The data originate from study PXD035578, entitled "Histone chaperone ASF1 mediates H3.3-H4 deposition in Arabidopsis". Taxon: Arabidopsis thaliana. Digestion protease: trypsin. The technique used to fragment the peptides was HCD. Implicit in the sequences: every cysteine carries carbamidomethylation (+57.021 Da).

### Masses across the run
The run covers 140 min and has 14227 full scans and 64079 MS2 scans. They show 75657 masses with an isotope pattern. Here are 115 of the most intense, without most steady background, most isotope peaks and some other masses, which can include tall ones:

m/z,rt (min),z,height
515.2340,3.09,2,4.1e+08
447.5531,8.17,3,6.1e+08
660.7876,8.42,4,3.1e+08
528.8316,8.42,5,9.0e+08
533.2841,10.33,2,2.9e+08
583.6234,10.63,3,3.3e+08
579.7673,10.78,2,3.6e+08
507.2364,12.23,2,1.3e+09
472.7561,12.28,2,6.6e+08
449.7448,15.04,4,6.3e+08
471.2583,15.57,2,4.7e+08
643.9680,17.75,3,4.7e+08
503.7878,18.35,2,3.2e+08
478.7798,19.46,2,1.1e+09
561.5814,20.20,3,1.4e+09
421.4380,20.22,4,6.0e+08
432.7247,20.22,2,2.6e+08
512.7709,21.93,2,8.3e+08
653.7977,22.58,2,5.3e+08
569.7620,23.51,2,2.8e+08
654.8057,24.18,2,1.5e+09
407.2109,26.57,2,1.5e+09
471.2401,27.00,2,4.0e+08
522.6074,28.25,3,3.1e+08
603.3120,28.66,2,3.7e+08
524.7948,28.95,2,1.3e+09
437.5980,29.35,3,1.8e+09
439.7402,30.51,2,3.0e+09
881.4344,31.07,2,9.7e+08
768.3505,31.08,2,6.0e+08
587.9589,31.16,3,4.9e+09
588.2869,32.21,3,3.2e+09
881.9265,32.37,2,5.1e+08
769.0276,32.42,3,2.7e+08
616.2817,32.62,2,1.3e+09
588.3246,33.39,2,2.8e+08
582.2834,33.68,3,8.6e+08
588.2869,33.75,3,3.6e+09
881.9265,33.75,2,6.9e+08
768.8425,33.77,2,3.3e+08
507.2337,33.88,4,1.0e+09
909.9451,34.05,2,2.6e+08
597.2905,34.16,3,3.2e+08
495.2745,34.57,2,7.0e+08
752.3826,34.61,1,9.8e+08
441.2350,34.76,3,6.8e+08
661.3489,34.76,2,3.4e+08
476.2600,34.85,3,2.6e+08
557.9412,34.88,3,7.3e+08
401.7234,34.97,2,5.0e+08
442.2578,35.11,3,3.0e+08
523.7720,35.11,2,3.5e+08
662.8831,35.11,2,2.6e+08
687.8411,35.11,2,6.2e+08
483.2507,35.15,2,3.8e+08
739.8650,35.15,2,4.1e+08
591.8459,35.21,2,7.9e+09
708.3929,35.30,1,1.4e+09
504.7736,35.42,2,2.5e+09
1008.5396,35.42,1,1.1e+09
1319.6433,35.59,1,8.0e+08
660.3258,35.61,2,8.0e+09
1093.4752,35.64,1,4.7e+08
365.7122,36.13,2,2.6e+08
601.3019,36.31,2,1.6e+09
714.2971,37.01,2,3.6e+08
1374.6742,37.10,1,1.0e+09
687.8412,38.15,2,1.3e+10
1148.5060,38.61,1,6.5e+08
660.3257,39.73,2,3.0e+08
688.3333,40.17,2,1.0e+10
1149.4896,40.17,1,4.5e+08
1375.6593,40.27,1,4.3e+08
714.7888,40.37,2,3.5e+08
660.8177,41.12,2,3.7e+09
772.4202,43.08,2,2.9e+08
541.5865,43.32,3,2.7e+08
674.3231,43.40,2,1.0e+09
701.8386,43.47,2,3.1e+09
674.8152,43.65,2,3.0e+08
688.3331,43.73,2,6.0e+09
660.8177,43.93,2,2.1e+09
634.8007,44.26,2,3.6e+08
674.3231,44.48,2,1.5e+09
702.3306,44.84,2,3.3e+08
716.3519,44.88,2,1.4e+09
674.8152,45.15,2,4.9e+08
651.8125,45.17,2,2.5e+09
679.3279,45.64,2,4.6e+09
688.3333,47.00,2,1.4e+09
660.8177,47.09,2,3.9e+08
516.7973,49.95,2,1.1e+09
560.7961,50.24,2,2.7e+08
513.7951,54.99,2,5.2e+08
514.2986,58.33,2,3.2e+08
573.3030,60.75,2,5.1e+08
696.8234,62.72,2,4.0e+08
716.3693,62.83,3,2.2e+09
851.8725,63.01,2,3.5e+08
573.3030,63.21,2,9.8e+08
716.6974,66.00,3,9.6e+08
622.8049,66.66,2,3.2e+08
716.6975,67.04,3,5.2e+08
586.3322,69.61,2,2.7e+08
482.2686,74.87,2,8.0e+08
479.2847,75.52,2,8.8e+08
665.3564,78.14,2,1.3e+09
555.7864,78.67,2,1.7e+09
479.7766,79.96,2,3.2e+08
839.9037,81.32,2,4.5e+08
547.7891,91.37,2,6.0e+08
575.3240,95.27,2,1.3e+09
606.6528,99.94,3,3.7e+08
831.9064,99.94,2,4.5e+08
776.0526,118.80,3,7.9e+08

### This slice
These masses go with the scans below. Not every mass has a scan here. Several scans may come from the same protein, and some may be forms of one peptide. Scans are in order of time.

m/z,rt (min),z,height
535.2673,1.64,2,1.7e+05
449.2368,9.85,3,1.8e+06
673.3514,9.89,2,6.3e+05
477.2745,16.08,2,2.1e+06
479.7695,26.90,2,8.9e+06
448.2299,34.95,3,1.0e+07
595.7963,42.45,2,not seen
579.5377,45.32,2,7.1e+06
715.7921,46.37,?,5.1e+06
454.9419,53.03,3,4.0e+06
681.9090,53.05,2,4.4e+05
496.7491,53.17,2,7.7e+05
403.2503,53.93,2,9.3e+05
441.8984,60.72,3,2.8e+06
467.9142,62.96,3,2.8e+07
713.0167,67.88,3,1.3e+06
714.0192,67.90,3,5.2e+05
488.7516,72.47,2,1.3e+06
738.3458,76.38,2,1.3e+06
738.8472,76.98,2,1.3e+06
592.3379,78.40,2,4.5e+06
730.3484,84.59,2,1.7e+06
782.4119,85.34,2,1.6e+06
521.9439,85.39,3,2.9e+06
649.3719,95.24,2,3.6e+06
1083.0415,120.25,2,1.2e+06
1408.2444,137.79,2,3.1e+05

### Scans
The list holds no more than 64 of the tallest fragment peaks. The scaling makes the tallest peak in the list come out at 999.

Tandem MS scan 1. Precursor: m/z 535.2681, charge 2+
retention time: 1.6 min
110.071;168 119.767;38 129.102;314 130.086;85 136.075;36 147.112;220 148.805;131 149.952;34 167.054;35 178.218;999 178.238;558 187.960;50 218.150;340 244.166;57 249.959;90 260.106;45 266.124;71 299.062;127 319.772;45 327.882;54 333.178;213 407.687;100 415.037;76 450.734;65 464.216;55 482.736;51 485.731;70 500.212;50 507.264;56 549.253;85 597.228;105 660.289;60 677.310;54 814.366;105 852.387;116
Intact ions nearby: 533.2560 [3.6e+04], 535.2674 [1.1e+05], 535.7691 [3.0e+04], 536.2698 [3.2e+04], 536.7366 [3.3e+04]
Ions assigned:
- y1, 147.112
- y2, 218.150
- y3, 333.178
- y5, 549.253
- y6, 677.310
- y7, 814.366
- y7^2, 407.687
- y9^2, 485.731
- b8, 852.387
- y1-NH3, 130.086
- y5-H2O^2, 266.124
- y6-NH3, 660.289
- a2, 129.102
- Imm-H, 110.071
Likeliest peptide: VGVHQSEDAK (near certain)
From: Uncharacterized protein At1g65030 (At1g65030, Q8H177)

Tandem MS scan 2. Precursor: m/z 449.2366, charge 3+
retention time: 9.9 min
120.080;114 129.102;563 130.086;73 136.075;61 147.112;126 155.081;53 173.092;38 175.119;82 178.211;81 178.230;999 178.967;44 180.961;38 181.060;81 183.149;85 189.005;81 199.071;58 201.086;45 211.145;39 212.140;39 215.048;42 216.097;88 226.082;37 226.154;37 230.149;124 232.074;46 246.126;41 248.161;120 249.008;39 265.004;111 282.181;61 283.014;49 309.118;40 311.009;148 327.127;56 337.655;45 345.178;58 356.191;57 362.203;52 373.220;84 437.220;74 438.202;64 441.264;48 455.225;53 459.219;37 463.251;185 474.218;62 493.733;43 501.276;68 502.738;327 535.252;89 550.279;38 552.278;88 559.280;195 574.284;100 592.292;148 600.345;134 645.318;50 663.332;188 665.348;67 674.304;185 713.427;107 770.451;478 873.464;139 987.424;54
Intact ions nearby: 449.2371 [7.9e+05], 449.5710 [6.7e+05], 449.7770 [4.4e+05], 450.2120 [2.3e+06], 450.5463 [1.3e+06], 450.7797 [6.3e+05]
Ions assigned:
- y1, 147.112
- y2, 248.161
- y3, 362.203
- y4, 463.251
- y5, 592.292
- y6, 663.332
- y8, 873.464
- y1-H2O, 129.102
- y1-NH3, 130.086
- y2-H2O, 230.149
- y3-NH3, 345.178
- y3-NH3^2, 173.092
- y5-H2O, 574.284
- y6-H2O, 645.318
- b2-H2O, 226.082
- b3-H2O, 327.127
- b4-H2O, 455.225
- b5-H2O, 552.278
- a2, 216.097
- internal-PLA, 282.181
Likeliest peptide: ENTKPLAETNTK (near certain)
From: Uncharacterized protein At1g65030 (At1g65030, Q8H177)

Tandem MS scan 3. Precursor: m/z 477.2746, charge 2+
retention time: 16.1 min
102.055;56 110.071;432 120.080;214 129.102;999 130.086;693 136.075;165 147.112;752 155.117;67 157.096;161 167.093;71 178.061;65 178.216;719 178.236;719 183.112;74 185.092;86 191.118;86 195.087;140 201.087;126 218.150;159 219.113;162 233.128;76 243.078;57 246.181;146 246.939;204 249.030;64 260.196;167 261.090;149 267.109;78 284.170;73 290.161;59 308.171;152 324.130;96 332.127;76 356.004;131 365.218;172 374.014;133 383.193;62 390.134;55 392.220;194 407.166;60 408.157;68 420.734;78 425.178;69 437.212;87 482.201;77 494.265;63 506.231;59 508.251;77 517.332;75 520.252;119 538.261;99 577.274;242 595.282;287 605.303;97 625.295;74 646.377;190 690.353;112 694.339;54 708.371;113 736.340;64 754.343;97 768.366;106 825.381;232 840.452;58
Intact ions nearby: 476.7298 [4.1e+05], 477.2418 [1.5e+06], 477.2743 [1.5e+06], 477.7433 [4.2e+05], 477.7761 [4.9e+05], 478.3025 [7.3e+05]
Ions assigned:
- y1, 147.112
- y2, 246.181
- y5, 517.332
- y6, 646.377
- y7^2, 392.220
- y8, 840.452
- y8^2, 420.734
- b3, 308.171
- b4, 437.212
- b4^2, 219.113
- b5, 508.251
- b6, 595.282
- b7, 708.371
- y1-H2O, 129.102
- y1-NH3, 130.086
- b3-H2O, 290.161
- b6-H2O, 577.274
- b7-H2O, 690.353
- internal-GHE, 324.130
- internal-HEAS, 425.178
- Imm-E, 102.055
- Imm-H, 110.071
Likeliest peptide: LGHEASLVK (near certain)
From: Uncharacterized protein At1g65030 (At1g65030, Q8H177)

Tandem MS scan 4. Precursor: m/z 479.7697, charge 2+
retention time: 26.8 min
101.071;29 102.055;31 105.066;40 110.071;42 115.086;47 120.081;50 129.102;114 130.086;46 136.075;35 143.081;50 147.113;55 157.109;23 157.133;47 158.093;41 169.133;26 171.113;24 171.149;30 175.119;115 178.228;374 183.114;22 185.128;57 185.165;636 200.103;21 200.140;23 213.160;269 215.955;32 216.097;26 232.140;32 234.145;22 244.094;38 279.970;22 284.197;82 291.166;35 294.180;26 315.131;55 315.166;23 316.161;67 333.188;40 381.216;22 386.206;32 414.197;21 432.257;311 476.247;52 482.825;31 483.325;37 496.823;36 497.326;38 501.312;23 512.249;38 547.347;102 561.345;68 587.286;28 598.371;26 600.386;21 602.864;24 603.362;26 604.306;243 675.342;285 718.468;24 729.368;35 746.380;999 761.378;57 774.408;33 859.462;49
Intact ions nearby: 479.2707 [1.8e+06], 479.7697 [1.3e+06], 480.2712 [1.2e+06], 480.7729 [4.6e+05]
Ions assigned:
- y1, 175.119
- y2, 232.140
- y3, 333.188
- y4, 432.257
- y6, 604.306
- y7, 675.342
- y8, 746.380
- y9, 859.462
- b2, 213.160
- b3, 284.197
- y1-H2O, 157.109
- y1-NH3, 158.093
- y3-NH3, 316.161
- a2, 185.165
- internal-AA-CO, 115.086
- internal-AA, 143.081
- internal-IA-CO, 157.133
- internal-IA, 185.128
- internal-AAG, 200.103
- internal-AGD, 244.094
- internal-AAGD, 315.131
Likeliest peptide: VIAAGDVTGR (near certain)
From: Uncharacterized protein At2g18900 (At2g18900, O64620)

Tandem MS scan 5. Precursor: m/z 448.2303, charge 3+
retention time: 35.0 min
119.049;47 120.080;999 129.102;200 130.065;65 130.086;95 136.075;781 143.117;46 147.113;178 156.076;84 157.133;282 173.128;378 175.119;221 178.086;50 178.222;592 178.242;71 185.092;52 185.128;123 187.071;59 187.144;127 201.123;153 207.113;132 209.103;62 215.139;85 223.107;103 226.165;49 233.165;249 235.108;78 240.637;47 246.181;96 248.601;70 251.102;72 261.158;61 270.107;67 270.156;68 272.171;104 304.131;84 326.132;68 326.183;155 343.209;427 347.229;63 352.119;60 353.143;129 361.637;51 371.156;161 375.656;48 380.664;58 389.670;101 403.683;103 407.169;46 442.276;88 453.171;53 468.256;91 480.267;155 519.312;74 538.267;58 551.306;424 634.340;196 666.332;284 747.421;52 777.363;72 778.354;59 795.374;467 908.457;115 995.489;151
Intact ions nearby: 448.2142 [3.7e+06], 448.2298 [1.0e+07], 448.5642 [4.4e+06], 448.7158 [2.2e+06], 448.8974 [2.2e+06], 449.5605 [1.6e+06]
Ions assigned:
- y1, 175.119
- y3, 343.209
- y4, 480.267
- y4^2, 240.637
- y5, 551.306
- y6, 666.332
- y7, 795.374
- y8, 908.457
- y9, 995.489
- b2, 185.128
- y3-NH3, 326.183
- y7-H2O, 777.363
- y7-NH3, 778.354
- a2, 157.133
- internal-EDAH, 453.171
- Imm-Y, 136.075
Likeliest peptide: LAYSIEDAHPAR (near certain)
From: Uncharacterized protein At1g65030 (At1g65030, Q8H177)

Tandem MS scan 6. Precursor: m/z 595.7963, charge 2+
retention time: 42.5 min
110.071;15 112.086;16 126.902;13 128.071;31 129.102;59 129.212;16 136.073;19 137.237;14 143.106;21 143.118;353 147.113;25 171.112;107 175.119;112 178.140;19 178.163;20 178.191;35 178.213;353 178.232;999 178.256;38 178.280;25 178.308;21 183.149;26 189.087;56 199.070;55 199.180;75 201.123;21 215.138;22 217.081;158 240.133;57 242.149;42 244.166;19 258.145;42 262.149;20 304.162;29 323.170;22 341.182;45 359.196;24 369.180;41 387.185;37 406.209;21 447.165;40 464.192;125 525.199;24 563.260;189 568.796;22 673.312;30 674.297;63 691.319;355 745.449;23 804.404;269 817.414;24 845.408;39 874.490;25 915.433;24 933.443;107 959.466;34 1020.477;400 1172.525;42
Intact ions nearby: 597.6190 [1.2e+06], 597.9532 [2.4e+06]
Ions assigned:
- y1, 175.119
- y2, 304.162
- y3, 464.192
- y4, 563.260
- y5, 691.319
- y6, 804.404
- y7, 933.443
- y8, 1020.477
- b2, 171.112
- b3, 258.145
- b4, 387.185
- y3-NH3, 447.165
- y5-H2O, 673.312
- y5-NH3, 674.297
- y7-H2O, 915.433
- b3-H2O, 240.133
- b4-H2O, 369.180
- a2, 143.118
- internal-SE-CO, 189.087
- internal-SE-H2O, 199.070
- internal-IS, 201.123
- internal-SE, 217.081
- internal-IQ, 242.149
- Imm-R-NH3, 112.086
Likeliest peptide: GISEIQVCER (near certain)
From: Uncharacterized protein At2g18900 (At2g18900, O64620)

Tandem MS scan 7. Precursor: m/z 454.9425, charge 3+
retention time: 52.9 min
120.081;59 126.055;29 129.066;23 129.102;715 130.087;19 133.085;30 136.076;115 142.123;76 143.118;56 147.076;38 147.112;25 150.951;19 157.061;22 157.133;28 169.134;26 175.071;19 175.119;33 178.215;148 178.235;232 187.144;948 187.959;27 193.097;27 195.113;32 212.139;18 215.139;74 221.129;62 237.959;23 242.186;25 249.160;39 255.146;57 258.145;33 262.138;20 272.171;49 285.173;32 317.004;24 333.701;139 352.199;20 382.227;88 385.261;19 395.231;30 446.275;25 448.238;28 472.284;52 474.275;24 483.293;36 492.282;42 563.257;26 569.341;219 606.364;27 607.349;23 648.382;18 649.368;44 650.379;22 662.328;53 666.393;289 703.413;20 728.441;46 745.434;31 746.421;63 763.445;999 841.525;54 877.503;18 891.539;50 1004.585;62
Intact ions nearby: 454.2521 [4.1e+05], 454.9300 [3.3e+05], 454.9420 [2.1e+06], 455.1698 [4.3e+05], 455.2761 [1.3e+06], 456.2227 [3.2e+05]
Ions assigned:
- y1, 175.119
- y2, 272.171
- y3, 385.261
- y5, 569.341
- y5^2, 285.173
- y6, 666.393
- y6^2, 333.701
- y7, 763.445
- y7^2, 382.227
- b2, 215.139
- b5, 472.284
- b9, 891.539
- b9^2, 446.275
- y2-NH3, 255.146
- y6-H2O, 648.382
- y6-NH3, 649.368
- y7-H2O, 745.434
- y7-NH3, 746.421
- a2, 187.144
- internal-PP, 195.113
- internal-IK, 242.186
- internal-ISG, 258.145
- internal-PPSL, 395.231
- internal-PPPSL, 492.282
Likeliest peptide: TISGIKPPPSLPR (near certain)
From: Uncharacterized protein At2g18900 (At2g18900, O64620)

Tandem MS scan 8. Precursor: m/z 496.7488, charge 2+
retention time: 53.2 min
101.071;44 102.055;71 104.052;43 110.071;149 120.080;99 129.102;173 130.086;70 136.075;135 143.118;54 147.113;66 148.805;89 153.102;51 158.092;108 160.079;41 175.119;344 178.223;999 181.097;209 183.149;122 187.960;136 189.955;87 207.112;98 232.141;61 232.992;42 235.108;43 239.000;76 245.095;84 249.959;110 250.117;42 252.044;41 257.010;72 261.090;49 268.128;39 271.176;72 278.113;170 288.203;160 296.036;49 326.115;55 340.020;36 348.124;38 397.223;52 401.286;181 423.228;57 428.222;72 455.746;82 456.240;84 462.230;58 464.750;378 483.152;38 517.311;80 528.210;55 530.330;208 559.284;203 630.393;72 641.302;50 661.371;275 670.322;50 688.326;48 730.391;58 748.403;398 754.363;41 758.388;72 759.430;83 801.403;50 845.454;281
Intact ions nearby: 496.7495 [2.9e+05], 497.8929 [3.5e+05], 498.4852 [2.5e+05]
Ions assigned:
- y1, 175.119
- y2, 288.203
- y3, 401.286
- y4, 530.330
- y5, 661.371
- y6, 748.403
- y7, 845.454
- y7^2, 423.228
- b2, 245.095
- y1-NH3, 158.092
- y2-NH3, 271.176
- y6-H2O, 730.391
- b2-CH4SO, 181.097
- b3-CH4SO, 268.128
- b5-CH4SO, 528.210
- prec-CH4SO^2, 464.750
- internal-SME, 348.124
- Imm-E, 102.055
- Imm-M, 104.052
Likeliest peptide: M[+15.9949]PSMEILR (near certain)
From: Uncharacterized protein At2g18900 (At2g18900, O64620)

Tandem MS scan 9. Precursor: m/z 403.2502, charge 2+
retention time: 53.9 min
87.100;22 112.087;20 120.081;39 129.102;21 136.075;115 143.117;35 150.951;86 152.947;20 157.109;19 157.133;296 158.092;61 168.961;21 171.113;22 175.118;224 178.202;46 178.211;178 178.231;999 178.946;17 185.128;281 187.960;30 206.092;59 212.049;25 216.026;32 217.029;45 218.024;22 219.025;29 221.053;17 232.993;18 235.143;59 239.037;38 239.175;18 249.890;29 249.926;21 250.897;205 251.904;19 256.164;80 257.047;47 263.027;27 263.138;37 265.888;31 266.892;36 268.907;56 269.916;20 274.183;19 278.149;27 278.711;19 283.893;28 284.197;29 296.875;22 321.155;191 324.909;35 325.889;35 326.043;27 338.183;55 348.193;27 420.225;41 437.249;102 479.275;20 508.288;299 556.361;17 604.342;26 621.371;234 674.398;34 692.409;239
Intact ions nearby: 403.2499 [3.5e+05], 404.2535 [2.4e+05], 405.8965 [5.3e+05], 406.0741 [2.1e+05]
Ions assigned:
- y1, 175.118
- y2, 338.183
- y3, 437.249
- y4, 508.288
- y5, 621.371
- y6, 692.409
- b2, 185.128
- y1-H2O, 157.109
- y1-NH3, 158.092
- y2-NH3, 321.155
- y3-NH3, 420.225
- y5-NH3, 604.342
- a2, 157.133
- internal-AV-CO, 143.117
- internal-AV, 171.113
- internal-VY-CO, 235.143
- internal-ALA, 256.164
- internal-VY, 263.138
- internal-LAV, 284.197
- Imm-R-NH3, 112.087
- Imm-Y, 136.075
Likeliest peptide: LALAVYR (near certain)
From: Uncharacterized protein At1g65030 (At1g65030, Q8H177)

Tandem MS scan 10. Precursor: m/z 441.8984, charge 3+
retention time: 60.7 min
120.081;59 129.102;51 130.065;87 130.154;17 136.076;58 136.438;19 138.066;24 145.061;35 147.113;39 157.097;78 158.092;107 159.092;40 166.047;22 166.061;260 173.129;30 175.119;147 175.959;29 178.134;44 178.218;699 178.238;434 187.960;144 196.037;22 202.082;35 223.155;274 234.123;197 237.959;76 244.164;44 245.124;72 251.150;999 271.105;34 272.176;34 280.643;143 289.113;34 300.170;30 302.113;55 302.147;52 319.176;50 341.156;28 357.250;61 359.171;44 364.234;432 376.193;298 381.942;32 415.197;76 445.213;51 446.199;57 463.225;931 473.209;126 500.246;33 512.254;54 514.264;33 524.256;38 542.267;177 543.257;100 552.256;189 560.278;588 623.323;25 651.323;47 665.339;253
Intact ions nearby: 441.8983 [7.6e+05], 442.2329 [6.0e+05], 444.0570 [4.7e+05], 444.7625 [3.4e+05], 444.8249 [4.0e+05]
Ions assigned:
- y1, 175.119
- y3, 319.176
- y4, 376.193
- y5, 463.225
- y6, 560.278
- y6^2, 280.643
- b2, 251.150
- b3, 364.234
- b5, 665.339
- y1-NH3, 158.092
- y2-NH3, 245.124
- y3-NH3, 302.147
- y4-NH3, 359.171
- y5-H2O, 445.213
- y5-NH3, 446.199
- y6-H2O, 542.267
- a2, 223.155
- internal-SG, 145.061
- internal-SGG, 202.082
- internal-IW-CO, 272.176
- internal-SGGS, 289.113
- internal-IW, 300.170
- internal-WD, 302.113
- internal-IWD, 415.197
- internal-IWDV, 514.264
- internal-HIWD, 552.256
- Imm-W, 159.092
Likeliest peptide: IHIWDVPSGGSR (near certain)
From: Uncharacterized protein At2g18900 (At2g18900, O64620)

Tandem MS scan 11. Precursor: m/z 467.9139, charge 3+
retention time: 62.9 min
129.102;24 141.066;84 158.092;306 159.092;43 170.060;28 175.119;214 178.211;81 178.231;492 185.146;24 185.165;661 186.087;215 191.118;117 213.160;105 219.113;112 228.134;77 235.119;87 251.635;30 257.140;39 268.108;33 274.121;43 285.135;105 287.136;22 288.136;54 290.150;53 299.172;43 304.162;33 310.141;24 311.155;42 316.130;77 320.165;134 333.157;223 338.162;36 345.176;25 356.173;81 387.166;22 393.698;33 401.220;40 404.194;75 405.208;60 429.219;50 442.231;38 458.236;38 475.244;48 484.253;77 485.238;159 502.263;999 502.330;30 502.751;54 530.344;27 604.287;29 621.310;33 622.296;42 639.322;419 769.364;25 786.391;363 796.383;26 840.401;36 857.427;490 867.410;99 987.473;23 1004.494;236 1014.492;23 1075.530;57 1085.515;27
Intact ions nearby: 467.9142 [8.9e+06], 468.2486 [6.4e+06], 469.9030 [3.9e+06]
Ions assigned:
- y1, 175.119
- y2, 304.162
- y3, 405.208
- y4, 502.263
- y4^2, 251.635
- y5, 639.322
- y5^2, 320.165
- y6, 786.391
- y6^2, 393.698
- y7, 857.427
- y7^2, 429.219
- y8, 1004.494
- y8^2, 502.751
- y9, 1075.530
- b2, 213.160
- y1-NH3, 158.092
- y2-NH3, 287.136
- y4-H2O, 484.253
- y4-NH3, 485.238
- y5-H2O, 621.310
- y5-NH3, 622.296
- y5-H2O^2, 311.155
- y6-NH3, 769.364
- y7-NH3, 840.401
- y8-NH3, 987.473
- b8-NH3^2, 442.231
- a2, 185.165
- internal-NA, 186.087
- internal-AF-CO, 191.118
- internal-AF, 219.113
- internal-IN, 228.134
- internal-HP, 235.119
- internal-FH-CO, 257.140
- internal-FH, 285.135
- internal-AFA, 290.150
- internal-INA, 299.172
- internal-NAF, 333.157
- internal-AFH, 356.173
- internal-NAFA, 404.194
Likeliest peptide: VINAFAFHPTER (near certain)
From: Uncharacterized protein At2g18900 (At2g18900, O64620)

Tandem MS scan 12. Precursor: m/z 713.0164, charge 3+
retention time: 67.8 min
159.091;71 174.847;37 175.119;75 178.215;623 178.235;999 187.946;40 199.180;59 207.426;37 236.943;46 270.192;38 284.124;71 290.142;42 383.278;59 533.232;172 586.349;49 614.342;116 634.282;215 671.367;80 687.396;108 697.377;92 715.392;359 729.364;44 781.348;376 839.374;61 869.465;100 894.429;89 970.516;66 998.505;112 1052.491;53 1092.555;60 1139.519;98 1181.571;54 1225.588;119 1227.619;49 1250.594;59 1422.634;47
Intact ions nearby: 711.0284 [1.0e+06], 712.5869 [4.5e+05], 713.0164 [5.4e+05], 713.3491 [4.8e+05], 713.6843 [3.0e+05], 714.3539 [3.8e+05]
Ions assigned:
- y1, 175.119
- y2, 290.142
- y5, 533.232
- y6, 634.282
- y7, 781.348
- y8, 894.429
- y10, 1052.491
- y11, 1139.519
- y14, 1422.634
- b2, 270.192
- b3, 383.278
- b5, 614.342
- b6, 715.392
- b8, 869.465
- b9, 998.505
- b6-H2O, 697.377
- b12-H2O, 1225.588
- a5, 586.349
- a6, 687.396
- a9, 970.516
- internal-PGE, 284.124
Likeliest peptide: RILCATPGESGTLFTGGEDR (near certain)
From: Uncharacterized protein At1g65030 (At1g65030, Q8H177)

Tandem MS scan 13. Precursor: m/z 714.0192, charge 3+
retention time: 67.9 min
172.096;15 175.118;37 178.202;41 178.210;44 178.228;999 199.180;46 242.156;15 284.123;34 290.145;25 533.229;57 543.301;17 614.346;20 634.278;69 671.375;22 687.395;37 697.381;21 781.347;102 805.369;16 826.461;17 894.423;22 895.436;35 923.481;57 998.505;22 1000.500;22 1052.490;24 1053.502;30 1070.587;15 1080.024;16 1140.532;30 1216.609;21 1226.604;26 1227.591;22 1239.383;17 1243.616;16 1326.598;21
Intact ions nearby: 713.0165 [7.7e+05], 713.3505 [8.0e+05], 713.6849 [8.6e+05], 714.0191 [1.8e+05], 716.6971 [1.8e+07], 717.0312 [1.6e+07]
Ions assigned:
- y1, 175.118
- y2, 290.145
- y5, 533.229
- y6, 634.278
- y7, 781.347
- y8, 894.423
- y10, 1052.490
- b4, 543.301
- b5, 614.346
- b9, 998.505
- b12, 1243.616
- b6-H2O, 697.381
- internal-PGE, 284.123
- y10 isotope, 1053.502
Likeliest peptide: RILCATPGESGTLFTGGEDR picked at isotope +3 (near certain)
From: Uncharacterized protein At1g65030 (At1g65030, Q8H177)

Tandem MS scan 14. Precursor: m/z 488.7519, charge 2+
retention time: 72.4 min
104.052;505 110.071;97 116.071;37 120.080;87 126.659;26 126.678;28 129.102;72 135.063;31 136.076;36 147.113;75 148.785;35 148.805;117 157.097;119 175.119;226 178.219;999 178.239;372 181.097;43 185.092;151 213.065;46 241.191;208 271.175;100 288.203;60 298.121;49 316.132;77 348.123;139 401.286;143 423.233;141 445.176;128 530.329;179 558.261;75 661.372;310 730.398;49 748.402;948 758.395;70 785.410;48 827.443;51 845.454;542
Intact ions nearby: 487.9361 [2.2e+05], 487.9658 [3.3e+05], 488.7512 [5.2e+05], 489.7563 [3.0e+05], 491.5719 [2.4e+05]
Relative to scan 8, this peptide measures about 15.99 Da lighter. Shared peaks include that scan's y1, y2, y3, y4, y5, y6, y7 and y7^2.
Ions assigned:
- y1, 175.119
- y2, 288.203
- y3, 401.286
- y4, 530.329
- y5, 661.372
- y6, 748.402
- y7, 845.454
- y7^2, 423.233
- b3, 316.132
- y2-NH3, 271.175
- y6-H2O, 730.398
- y7-H2O, 827.443
- b3-H2O, 298.121
- internal-PS-CO, 157.097
- internal-PS, 185.092
- internal-SME, 348.123
- internal-PSME, 445.176
- internal-PSMEI, 558.261
- Imm-M, 104.052
Likeliest peptide: MPSMEILR (near certain)
From: Uncharacterized protein At2g18900 (At2g18900, O64620)

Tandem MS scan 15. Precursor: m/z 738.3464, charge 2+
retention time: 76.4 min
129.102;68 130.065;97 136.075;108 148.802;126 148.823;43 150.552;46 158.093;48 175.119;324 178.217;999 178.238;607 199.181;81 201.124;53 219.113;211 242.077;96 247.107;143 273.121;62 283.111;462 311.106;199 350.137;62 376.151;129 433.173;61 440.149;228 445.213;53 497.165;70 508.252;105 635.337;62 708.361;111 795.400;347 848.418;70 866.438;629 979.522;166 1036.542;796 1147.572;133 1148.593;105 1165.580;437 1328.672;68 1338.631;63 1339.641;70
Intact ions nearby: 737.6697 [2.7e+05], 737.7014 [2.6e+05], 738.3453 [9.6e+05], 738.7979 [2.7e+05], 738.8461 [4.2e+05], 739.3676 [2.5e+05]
Ions assigned:
- y1, 175.119
- y4, 508.252
- y6, 708.361
- y7, 795.400
- y8, 866.438
- y9, 979.522
- y10, 1036.542
- y11, 1165.580
- b2, 311.106
- b3, 440.149
- y1-NH3, 158.093
- y2-NH3, 273.121
- y11-H2O, 1147.572
- b2-CH4SO, 247.107
- b3-CH4SO, 376.151
- b4-CH4SO, 433.173
- a2, 283.111
- internal-TV, 201.124
- internal-AF, 219.113
- internal-YEG, 350.137
- Imm-Y, 136.075
Likeliest peptide: M[+15.9949]YEGLASTVAFDR (near certain)
From: Uncharacterized protein At2g18900 (At2g18900, O64620)

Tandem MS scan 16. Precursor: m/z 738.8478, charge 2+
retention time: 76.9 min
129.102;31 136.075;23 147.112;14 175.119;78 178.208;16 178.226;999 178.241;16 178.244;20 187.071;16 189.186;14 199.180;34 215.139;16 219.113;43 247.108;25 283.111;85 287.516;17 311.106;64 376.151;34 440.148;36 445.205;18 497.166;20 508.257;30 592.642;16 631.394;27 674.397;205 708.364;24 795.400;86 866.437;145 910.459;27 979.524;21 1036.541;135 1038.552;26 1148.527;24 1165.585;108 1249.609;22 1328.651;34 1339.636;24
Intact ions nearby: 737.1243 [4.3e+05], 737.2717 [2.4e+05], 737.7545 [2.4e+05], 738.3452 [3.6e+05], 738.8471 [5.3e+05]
Ions assigned:
- y1, 175.119
- y4, 508.257
- y6, 708.364
- y7, 795.400
- y8, 866.437
- y9, 979.524
- y10, 1036.541
- y11, 1165.585
- y12, 1328.651
- b2, 311.106
- b3, 440.148
- b4, 497.166
- b2-CH4SO, 247.108
- b3-CH4SO, 376.151
- a2, 283.111
- Imm-Y, 136.075
Likeliest peptide: M[+15.9949]YEGLASTVAFDR picked at isotope +1 (near certain)
From: Uncharacterized protein At2g18900 (At2g18900, O64620)

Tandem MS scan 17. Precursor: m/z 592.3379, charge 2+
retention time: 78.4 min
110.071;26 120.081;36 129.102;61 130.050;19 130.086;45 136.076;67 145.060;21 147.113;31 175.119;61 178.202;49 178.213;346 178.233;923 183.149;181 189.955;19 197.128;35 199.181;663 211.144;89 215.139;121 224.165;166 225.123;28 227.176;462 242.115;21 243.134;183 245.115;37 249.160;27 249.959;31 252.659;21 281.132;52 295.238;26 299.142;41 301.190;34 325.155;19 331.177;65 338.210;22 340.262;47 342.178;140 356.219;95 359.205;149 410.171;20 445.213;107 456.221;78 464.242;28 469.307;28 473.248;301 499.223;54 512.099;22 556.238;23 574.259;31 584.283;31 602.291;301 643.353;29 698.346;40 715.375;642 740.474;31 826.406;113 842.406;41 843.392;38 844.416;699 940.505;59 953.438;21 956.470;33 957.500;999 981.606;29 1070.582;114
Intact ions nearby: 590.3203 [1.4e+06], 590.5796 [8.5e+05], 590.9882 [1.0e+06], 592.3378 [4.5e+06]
Ions assigned:
- y1, 175.119
- y3, 359.205
- y4, 473.248
- y5, 602.291
- y6, 715.375
- y7, 844.416
- y8, 957.500
- y9, 1070.582
- b2, 227.176
- b3, 340.262
- b4, 469.307
- y3-NH3, 342.178
- y4-NH3, 456.221
- y5-H2O, 584.283
- y6-NH3, 698.346
- y7-H2O, 826.406
- a2, 199.181
- internal-LE-CO, 215.139
- internal-LE-H2O, 225.123
- internal-LE, 243.134
- internal-LLE-H2O, 338.210
- internal-LLE, 356.219
Likeliest peptide: LLLELENPSR (near certain)
From: Uncharacterized protein At1g65030 (At1g65030, Q8H177)

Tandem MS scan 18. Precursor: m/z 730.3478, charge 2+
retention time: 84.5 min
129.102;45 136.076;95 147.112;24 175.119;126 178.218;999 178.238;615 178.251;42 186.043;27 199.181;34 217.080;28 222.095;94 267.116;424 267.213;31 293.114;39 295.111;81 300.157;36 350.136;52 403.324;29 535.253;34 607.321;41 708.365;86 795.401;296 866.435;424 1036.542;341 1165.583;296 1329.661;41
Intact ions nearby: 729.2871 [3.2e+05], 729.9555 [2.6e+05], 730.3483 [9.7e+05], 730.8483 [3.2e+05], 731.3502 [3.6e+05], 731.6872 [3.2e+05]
Compared with scan 15, this peptide measures about 16.00 Da lighter. Shared peaks include scan 15's y1, y6, y7, y8, y10 and y11. Moved by the same mass: scan 15's b2 to 295.111.
Ions assigned:
- y1, 175.119
- y5, 607.321
- y6, 708.365
- y7, 795.401
- y8, 866.435
- y10, 1036.542
- y11, 1165.583
- b2, 295.111
- a2, 267.116
- internal-YE, 293.114
- internal-EGL, 300.157
- internal-YEG, 350.136
- Imm-Y, 136.076
Likeliest peptide: MYEGLASTVAFDR (near certain)
From: Uncharacterized protein At2g18900 (At2g18900, O64620)

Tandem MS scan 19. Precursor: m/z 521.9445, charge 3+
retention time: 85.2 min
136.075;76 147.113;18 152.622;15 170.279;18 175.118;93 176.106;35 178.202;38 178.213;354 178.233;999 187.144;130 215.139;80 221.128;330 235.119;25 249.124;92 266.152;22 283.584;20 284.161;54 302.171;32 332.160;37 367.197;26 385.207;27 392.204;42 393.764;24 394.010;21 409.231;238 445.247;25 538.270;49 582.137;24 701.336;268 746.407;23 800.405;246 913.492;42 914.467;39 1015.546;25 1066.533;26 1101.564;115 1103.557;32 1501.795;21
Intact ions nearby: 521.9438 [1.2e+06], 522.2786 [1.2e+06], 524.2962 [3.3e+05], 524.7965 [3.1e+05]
Ions assigned:
- y1, 175.118
- y3, 409.231
- y4, 538.270
- y5, 701.336
- y6, 800.405
- y7, 913.492
- y9, 1101.564
- b2, 249.124
- y3-NH3, 392.204
- b3-H2O, 332.160
- b4-H2O, 445.247
- b7-H2O, 746.407
- a2, 221.128
- internal-TL-CO, 187.144
- internal-TL, 215.139
- internal-PH, 235.119
- internal-TLS-H2O, 284.161
- internal-TLS, 302.171
- Imm-Y, 136.075
Likeliest peptide: TFTLSTIVYEPHR (near certain)
From: Uncharacterized protein At2g18900 (At2g18900, O64620)

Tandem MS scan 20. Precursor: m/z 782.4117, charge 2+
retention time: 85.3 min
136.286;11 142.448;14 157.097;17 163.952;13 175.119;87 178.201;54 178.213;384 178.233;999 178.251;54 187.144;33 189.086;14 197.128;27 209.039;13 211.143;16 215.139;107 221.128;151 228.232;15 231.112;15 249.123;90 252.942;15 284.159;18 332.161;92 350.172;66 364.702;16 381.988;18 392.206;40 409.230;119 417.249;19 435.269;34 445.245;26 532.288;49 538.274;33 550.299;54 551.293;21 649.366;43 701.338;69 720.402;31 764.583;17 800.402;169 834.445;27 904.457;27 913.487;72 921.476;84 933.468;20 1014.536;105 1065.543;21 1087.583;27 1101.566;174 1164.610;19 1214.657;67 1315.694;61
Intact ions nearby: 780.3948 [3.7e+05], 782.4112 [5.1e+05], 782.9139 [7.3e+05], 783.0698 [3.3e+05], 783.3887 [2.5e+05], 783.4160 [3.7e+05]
The same neutral mass as scan 19, at another charge and at about the same time. The peaks in common include scan 19's b2, y1, y3, y4, y5, y6, y7 and y9.
Ions assigned:
- y1, 175.119
- y3, 409.230
- y4, 538.274
- y5, 701.338
- y6, 800.402
- y7, 913.487
- y8, 1014.536
- y9, 1101.566
- y9^2, 551.293
- y10, 1214.657
- y11, 1315.694
- b2, 249.123
- b3, 350.172
- y3-NH3, 392.206
- b2-H2O, 231.112
- b3-H2O, 332.161
- b4-H2O, 445.245
- a2, 221.128
Likeliest peptide: TFTLSTIVYEPHR (near certain)
From: Uncharacterized protein At2g18900 (At2g18900, O64620)

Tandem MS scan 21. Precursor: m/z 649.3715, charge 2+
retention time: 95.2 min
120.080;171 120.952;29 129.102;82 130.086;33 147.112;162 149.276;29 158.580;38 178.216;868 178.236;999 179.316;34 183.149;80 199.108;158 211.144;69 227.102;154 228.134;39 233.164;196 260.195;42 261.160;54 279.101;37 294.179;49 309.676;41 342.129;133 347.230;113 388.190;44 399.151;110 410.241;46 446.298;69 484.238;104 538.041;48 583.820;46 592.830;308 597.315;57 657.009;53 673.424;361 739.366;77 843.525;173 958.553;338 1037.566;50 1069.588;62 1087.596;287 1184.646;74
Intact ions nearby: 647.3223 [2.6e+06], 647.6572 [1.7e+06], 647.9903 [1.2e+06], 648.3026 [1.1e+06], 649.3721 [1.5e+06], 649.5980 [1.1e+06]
Ions assigned:
- y1, 147.112
- y2, 260.195
- y3, 347.230
- y4, 446.298
- y7, 673.424
- y9, 843.525
- y10, 958.553
- y11, 1087.596
- y12, 1184.646
- y12^2, 592.830
- b2, 211.144
- b8, 739.366
- y1-H2O, 129.102
- y1-NH3, 130.086
- y11-H2O, 1069.588
- y12-H2O^2, 583.820
- a2, 183.149
- internal-GIG, 228.134
- internal-PED, 342.129
- internal-PEDG, 399.151
Likeliest peptide: LPEDGIGGLVSLK (near certain)
From: Uncharacterized protein At2g18900 (At2g18900, O64620)

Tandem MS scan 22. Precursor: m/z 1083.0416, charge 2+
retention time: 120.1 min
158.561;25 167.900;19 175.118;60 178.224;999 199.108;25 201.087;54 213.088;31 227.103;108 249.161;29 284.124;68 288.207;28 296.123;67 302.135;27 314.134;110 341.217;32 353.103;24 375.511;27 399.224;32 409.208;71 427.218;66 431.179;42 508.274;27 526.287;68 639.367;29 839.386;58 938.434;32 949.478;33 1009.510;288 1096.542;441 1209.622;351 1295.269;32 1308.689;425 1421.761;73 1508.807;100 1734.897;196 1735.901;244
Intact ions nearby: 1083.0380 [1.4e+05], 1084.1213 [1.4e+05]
Ions assigned:
- y1, 175.118
- y2, 288.207
- y5, 639.367
- y9, 1009.510
- y10, 1096.542
- y11, 1209.622
- y12, 1308.689
- y13, 1421.761
- y14, 1508.807
- y16, 1734.897
- b3, 302.135
- b4, 431.179
- b2-H2O, 213.088
- b3-H2O, 284.124
- b8-H2O, 839.386
- b9-H2O, 938.434
- internal-EP-CO, 199.108
- internal-AE, 201.087
- internal-EP, 227.103
- internal-PES-H2O, 296.123
- internal-PES, 314.134
- internal-PESI, 427.218
- internal-PESIV, 526.287
- y16 isotope, 1735.901
Likeliest peptide: ETAEPESIVISPSGEFFGIR (near certain)
From: Uncharacterized protein At2g18900 (At2g18900, O64620)

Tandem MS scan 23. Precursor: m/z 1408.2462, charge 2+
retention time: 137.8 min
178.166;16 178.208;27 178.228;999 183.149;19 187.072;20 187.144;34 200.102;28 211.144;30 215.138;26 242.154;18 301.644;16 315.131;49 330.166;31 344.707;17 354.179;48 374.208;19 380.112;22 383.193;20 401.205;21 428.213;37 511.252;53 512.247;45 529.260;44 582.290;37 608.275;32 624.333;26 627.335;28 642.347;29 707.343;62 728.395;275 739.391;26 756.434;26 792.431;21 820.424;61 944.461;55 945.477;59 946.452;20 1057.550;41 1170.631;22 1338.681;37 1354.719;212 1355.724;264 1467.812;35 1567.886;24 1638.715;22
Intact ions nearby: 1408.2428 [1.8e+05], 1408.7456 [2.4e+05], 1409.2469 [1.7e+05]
Ions assigned:
- y6, 728.395
- y8, 944.461
- y9, 1057.550
- y10, 1170.631
- y12, 1354.719
- y13, 1467.812
- b2, 215.138
- b3, 330.166
- b4, 401.205
- b5, 529.260
- b6, 642.347
- b7, 739.391
- b4-H2O, 383.193
- b5-H2O, 511.252
- b6-H2O, 624.333
- a2, 187.144
- internal-DAQ, 315.131
- internal-PQQ, 354.179
- internal-PIY, 374.208
- internal-IDAQ, 428.213
- internal-PQQID, 582.290
- internal-PIYSM[+15.9949], 608.275
- internal-PSLLSE, 627.335
- internal-PIYSM[+15.9949]V, 707.343
- y12 isotope, 1355.724
Likeliest peptide: TIDAQLPIYSM[+15.9949]VIPSLLSEPQQIDK (near certain)
From: Uncharacterized protein At2g18900 (At2g18900, O64620)

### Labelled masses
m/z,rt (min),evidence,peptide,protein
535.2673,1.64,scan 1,VGVHQSEDAK,Uncharacterized protein At1g65030 (Q8H177)
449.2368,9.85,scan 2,ENTKPLAETNTK,Uncharacterized protein At1g65030 (Q8H177)
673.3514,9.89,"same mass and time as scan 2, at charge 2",ENTKPLAETNTK,Uncharacterized protein At1g65030 (Q8H177)
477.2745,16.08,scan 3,LGHEASLVK,Uncharacterized protein At1g65030 (Q8H177)
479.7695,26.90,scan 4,VIAAGDVTGR,Uncharacterized protein At2g18900 (O64620)
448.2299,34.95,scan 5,LAYSIEDAHPAR,Uncharacterized protein At1g65030 (Q8H177)
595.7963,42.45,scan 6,GISEIQVCER,Uncharacterized protein At2g18900 (O64620)
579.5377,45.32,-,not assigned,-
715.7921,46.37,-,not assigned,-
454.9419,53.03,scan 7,TISGIKPPPSLPR,Uncharacterized protein At2g18900 (O64620)
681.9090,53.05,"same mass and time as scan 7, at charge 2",TISGIKPPPSLPR,Uncharacterized protein At2g18900 (O64620)
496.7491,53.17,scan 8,M[+15.9949]PSMEILR,Uncharacterized protein At2g18900 (O64620)
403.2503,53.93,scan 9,LALAVYR,Uncharacterized protein At1g65030 (Q8H177)
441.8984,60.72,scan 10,IHIWDVPSGGSR,Uncharacterized protein At2g18900 (O64620)
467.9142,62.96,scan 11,VINAFAFHPTER,Uncharacterized protein At2g18900 (O64620)
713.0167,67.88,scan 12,RILCATPGESGTLFTGGEDR,Uncharacterized protein At1g65030 (Q8H177)
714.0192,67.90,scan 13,RILCATPGESGTLFTGGEDR picked at isotope +3,Uncharacterized protein At1g65030 (Q8H177)
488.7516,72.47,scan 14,MPSMEILR,Uncharacterized protein At2g18900 (O64620)
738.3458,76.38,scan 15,M[+15.9949]YEGLASTVAFDR,Uncharacterized protein At2g18900 (O64620)
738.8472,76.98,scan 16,M[+15.9949]YEGLASTVAFDR picked at isotope +1,Uncharacterized protein At2g18900 (O64620)
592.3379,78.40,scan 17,LLLELENPSR,Uncharacterized protein At1g65030 (Q8H177)
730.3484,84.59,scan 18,MYEGLASTVAFDR,Uncharacterized protein At2g18900 (O64620)
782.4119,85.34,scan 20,TFTLSTIVYEPHR,Uncharacterized protein At2g18900 (O64620)
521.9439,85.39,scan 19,TFTLSTIVYEPHR,Uncharacterized protein At2g18900 (O64620)
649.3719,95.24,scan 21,LPEDGIGGLVSLK,Uncharacterized protein At2g18900 (O64620)
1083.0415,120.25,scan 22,ETAEPESIVISPSGEFFGIR,Uncharacterized protein At2g18900 (O64620)
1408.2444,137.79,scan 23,TIDAQLPIYSM[+15.9949]VIPSLLSEPQQIDK,Uncharacterized protein At2g18900 (O64620)

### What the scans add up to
- Scans 1, 2, 3, 5, 9, 12, 13 and 17: 7 peptides of Uncharacterized protein At1g65030 (At1g65030, Q8H177). These scans cover residues 144-150, 170-178, 194-213, 215-234, 246-257 and 299-310 of its 345 residues.
- Scans 4, 6, 7, 8, 10, 11, 14, 15, 16, 18, 19, 20, 21, 22 and 23: 11 peptides of Uncharacterized protein At2g18900 (At2g18900, O64620). These scans cover residues 92-116, 165-184, 189-200, 214-235, 353-386, 410-419, 450-462 and 472-484 of its 812 residues.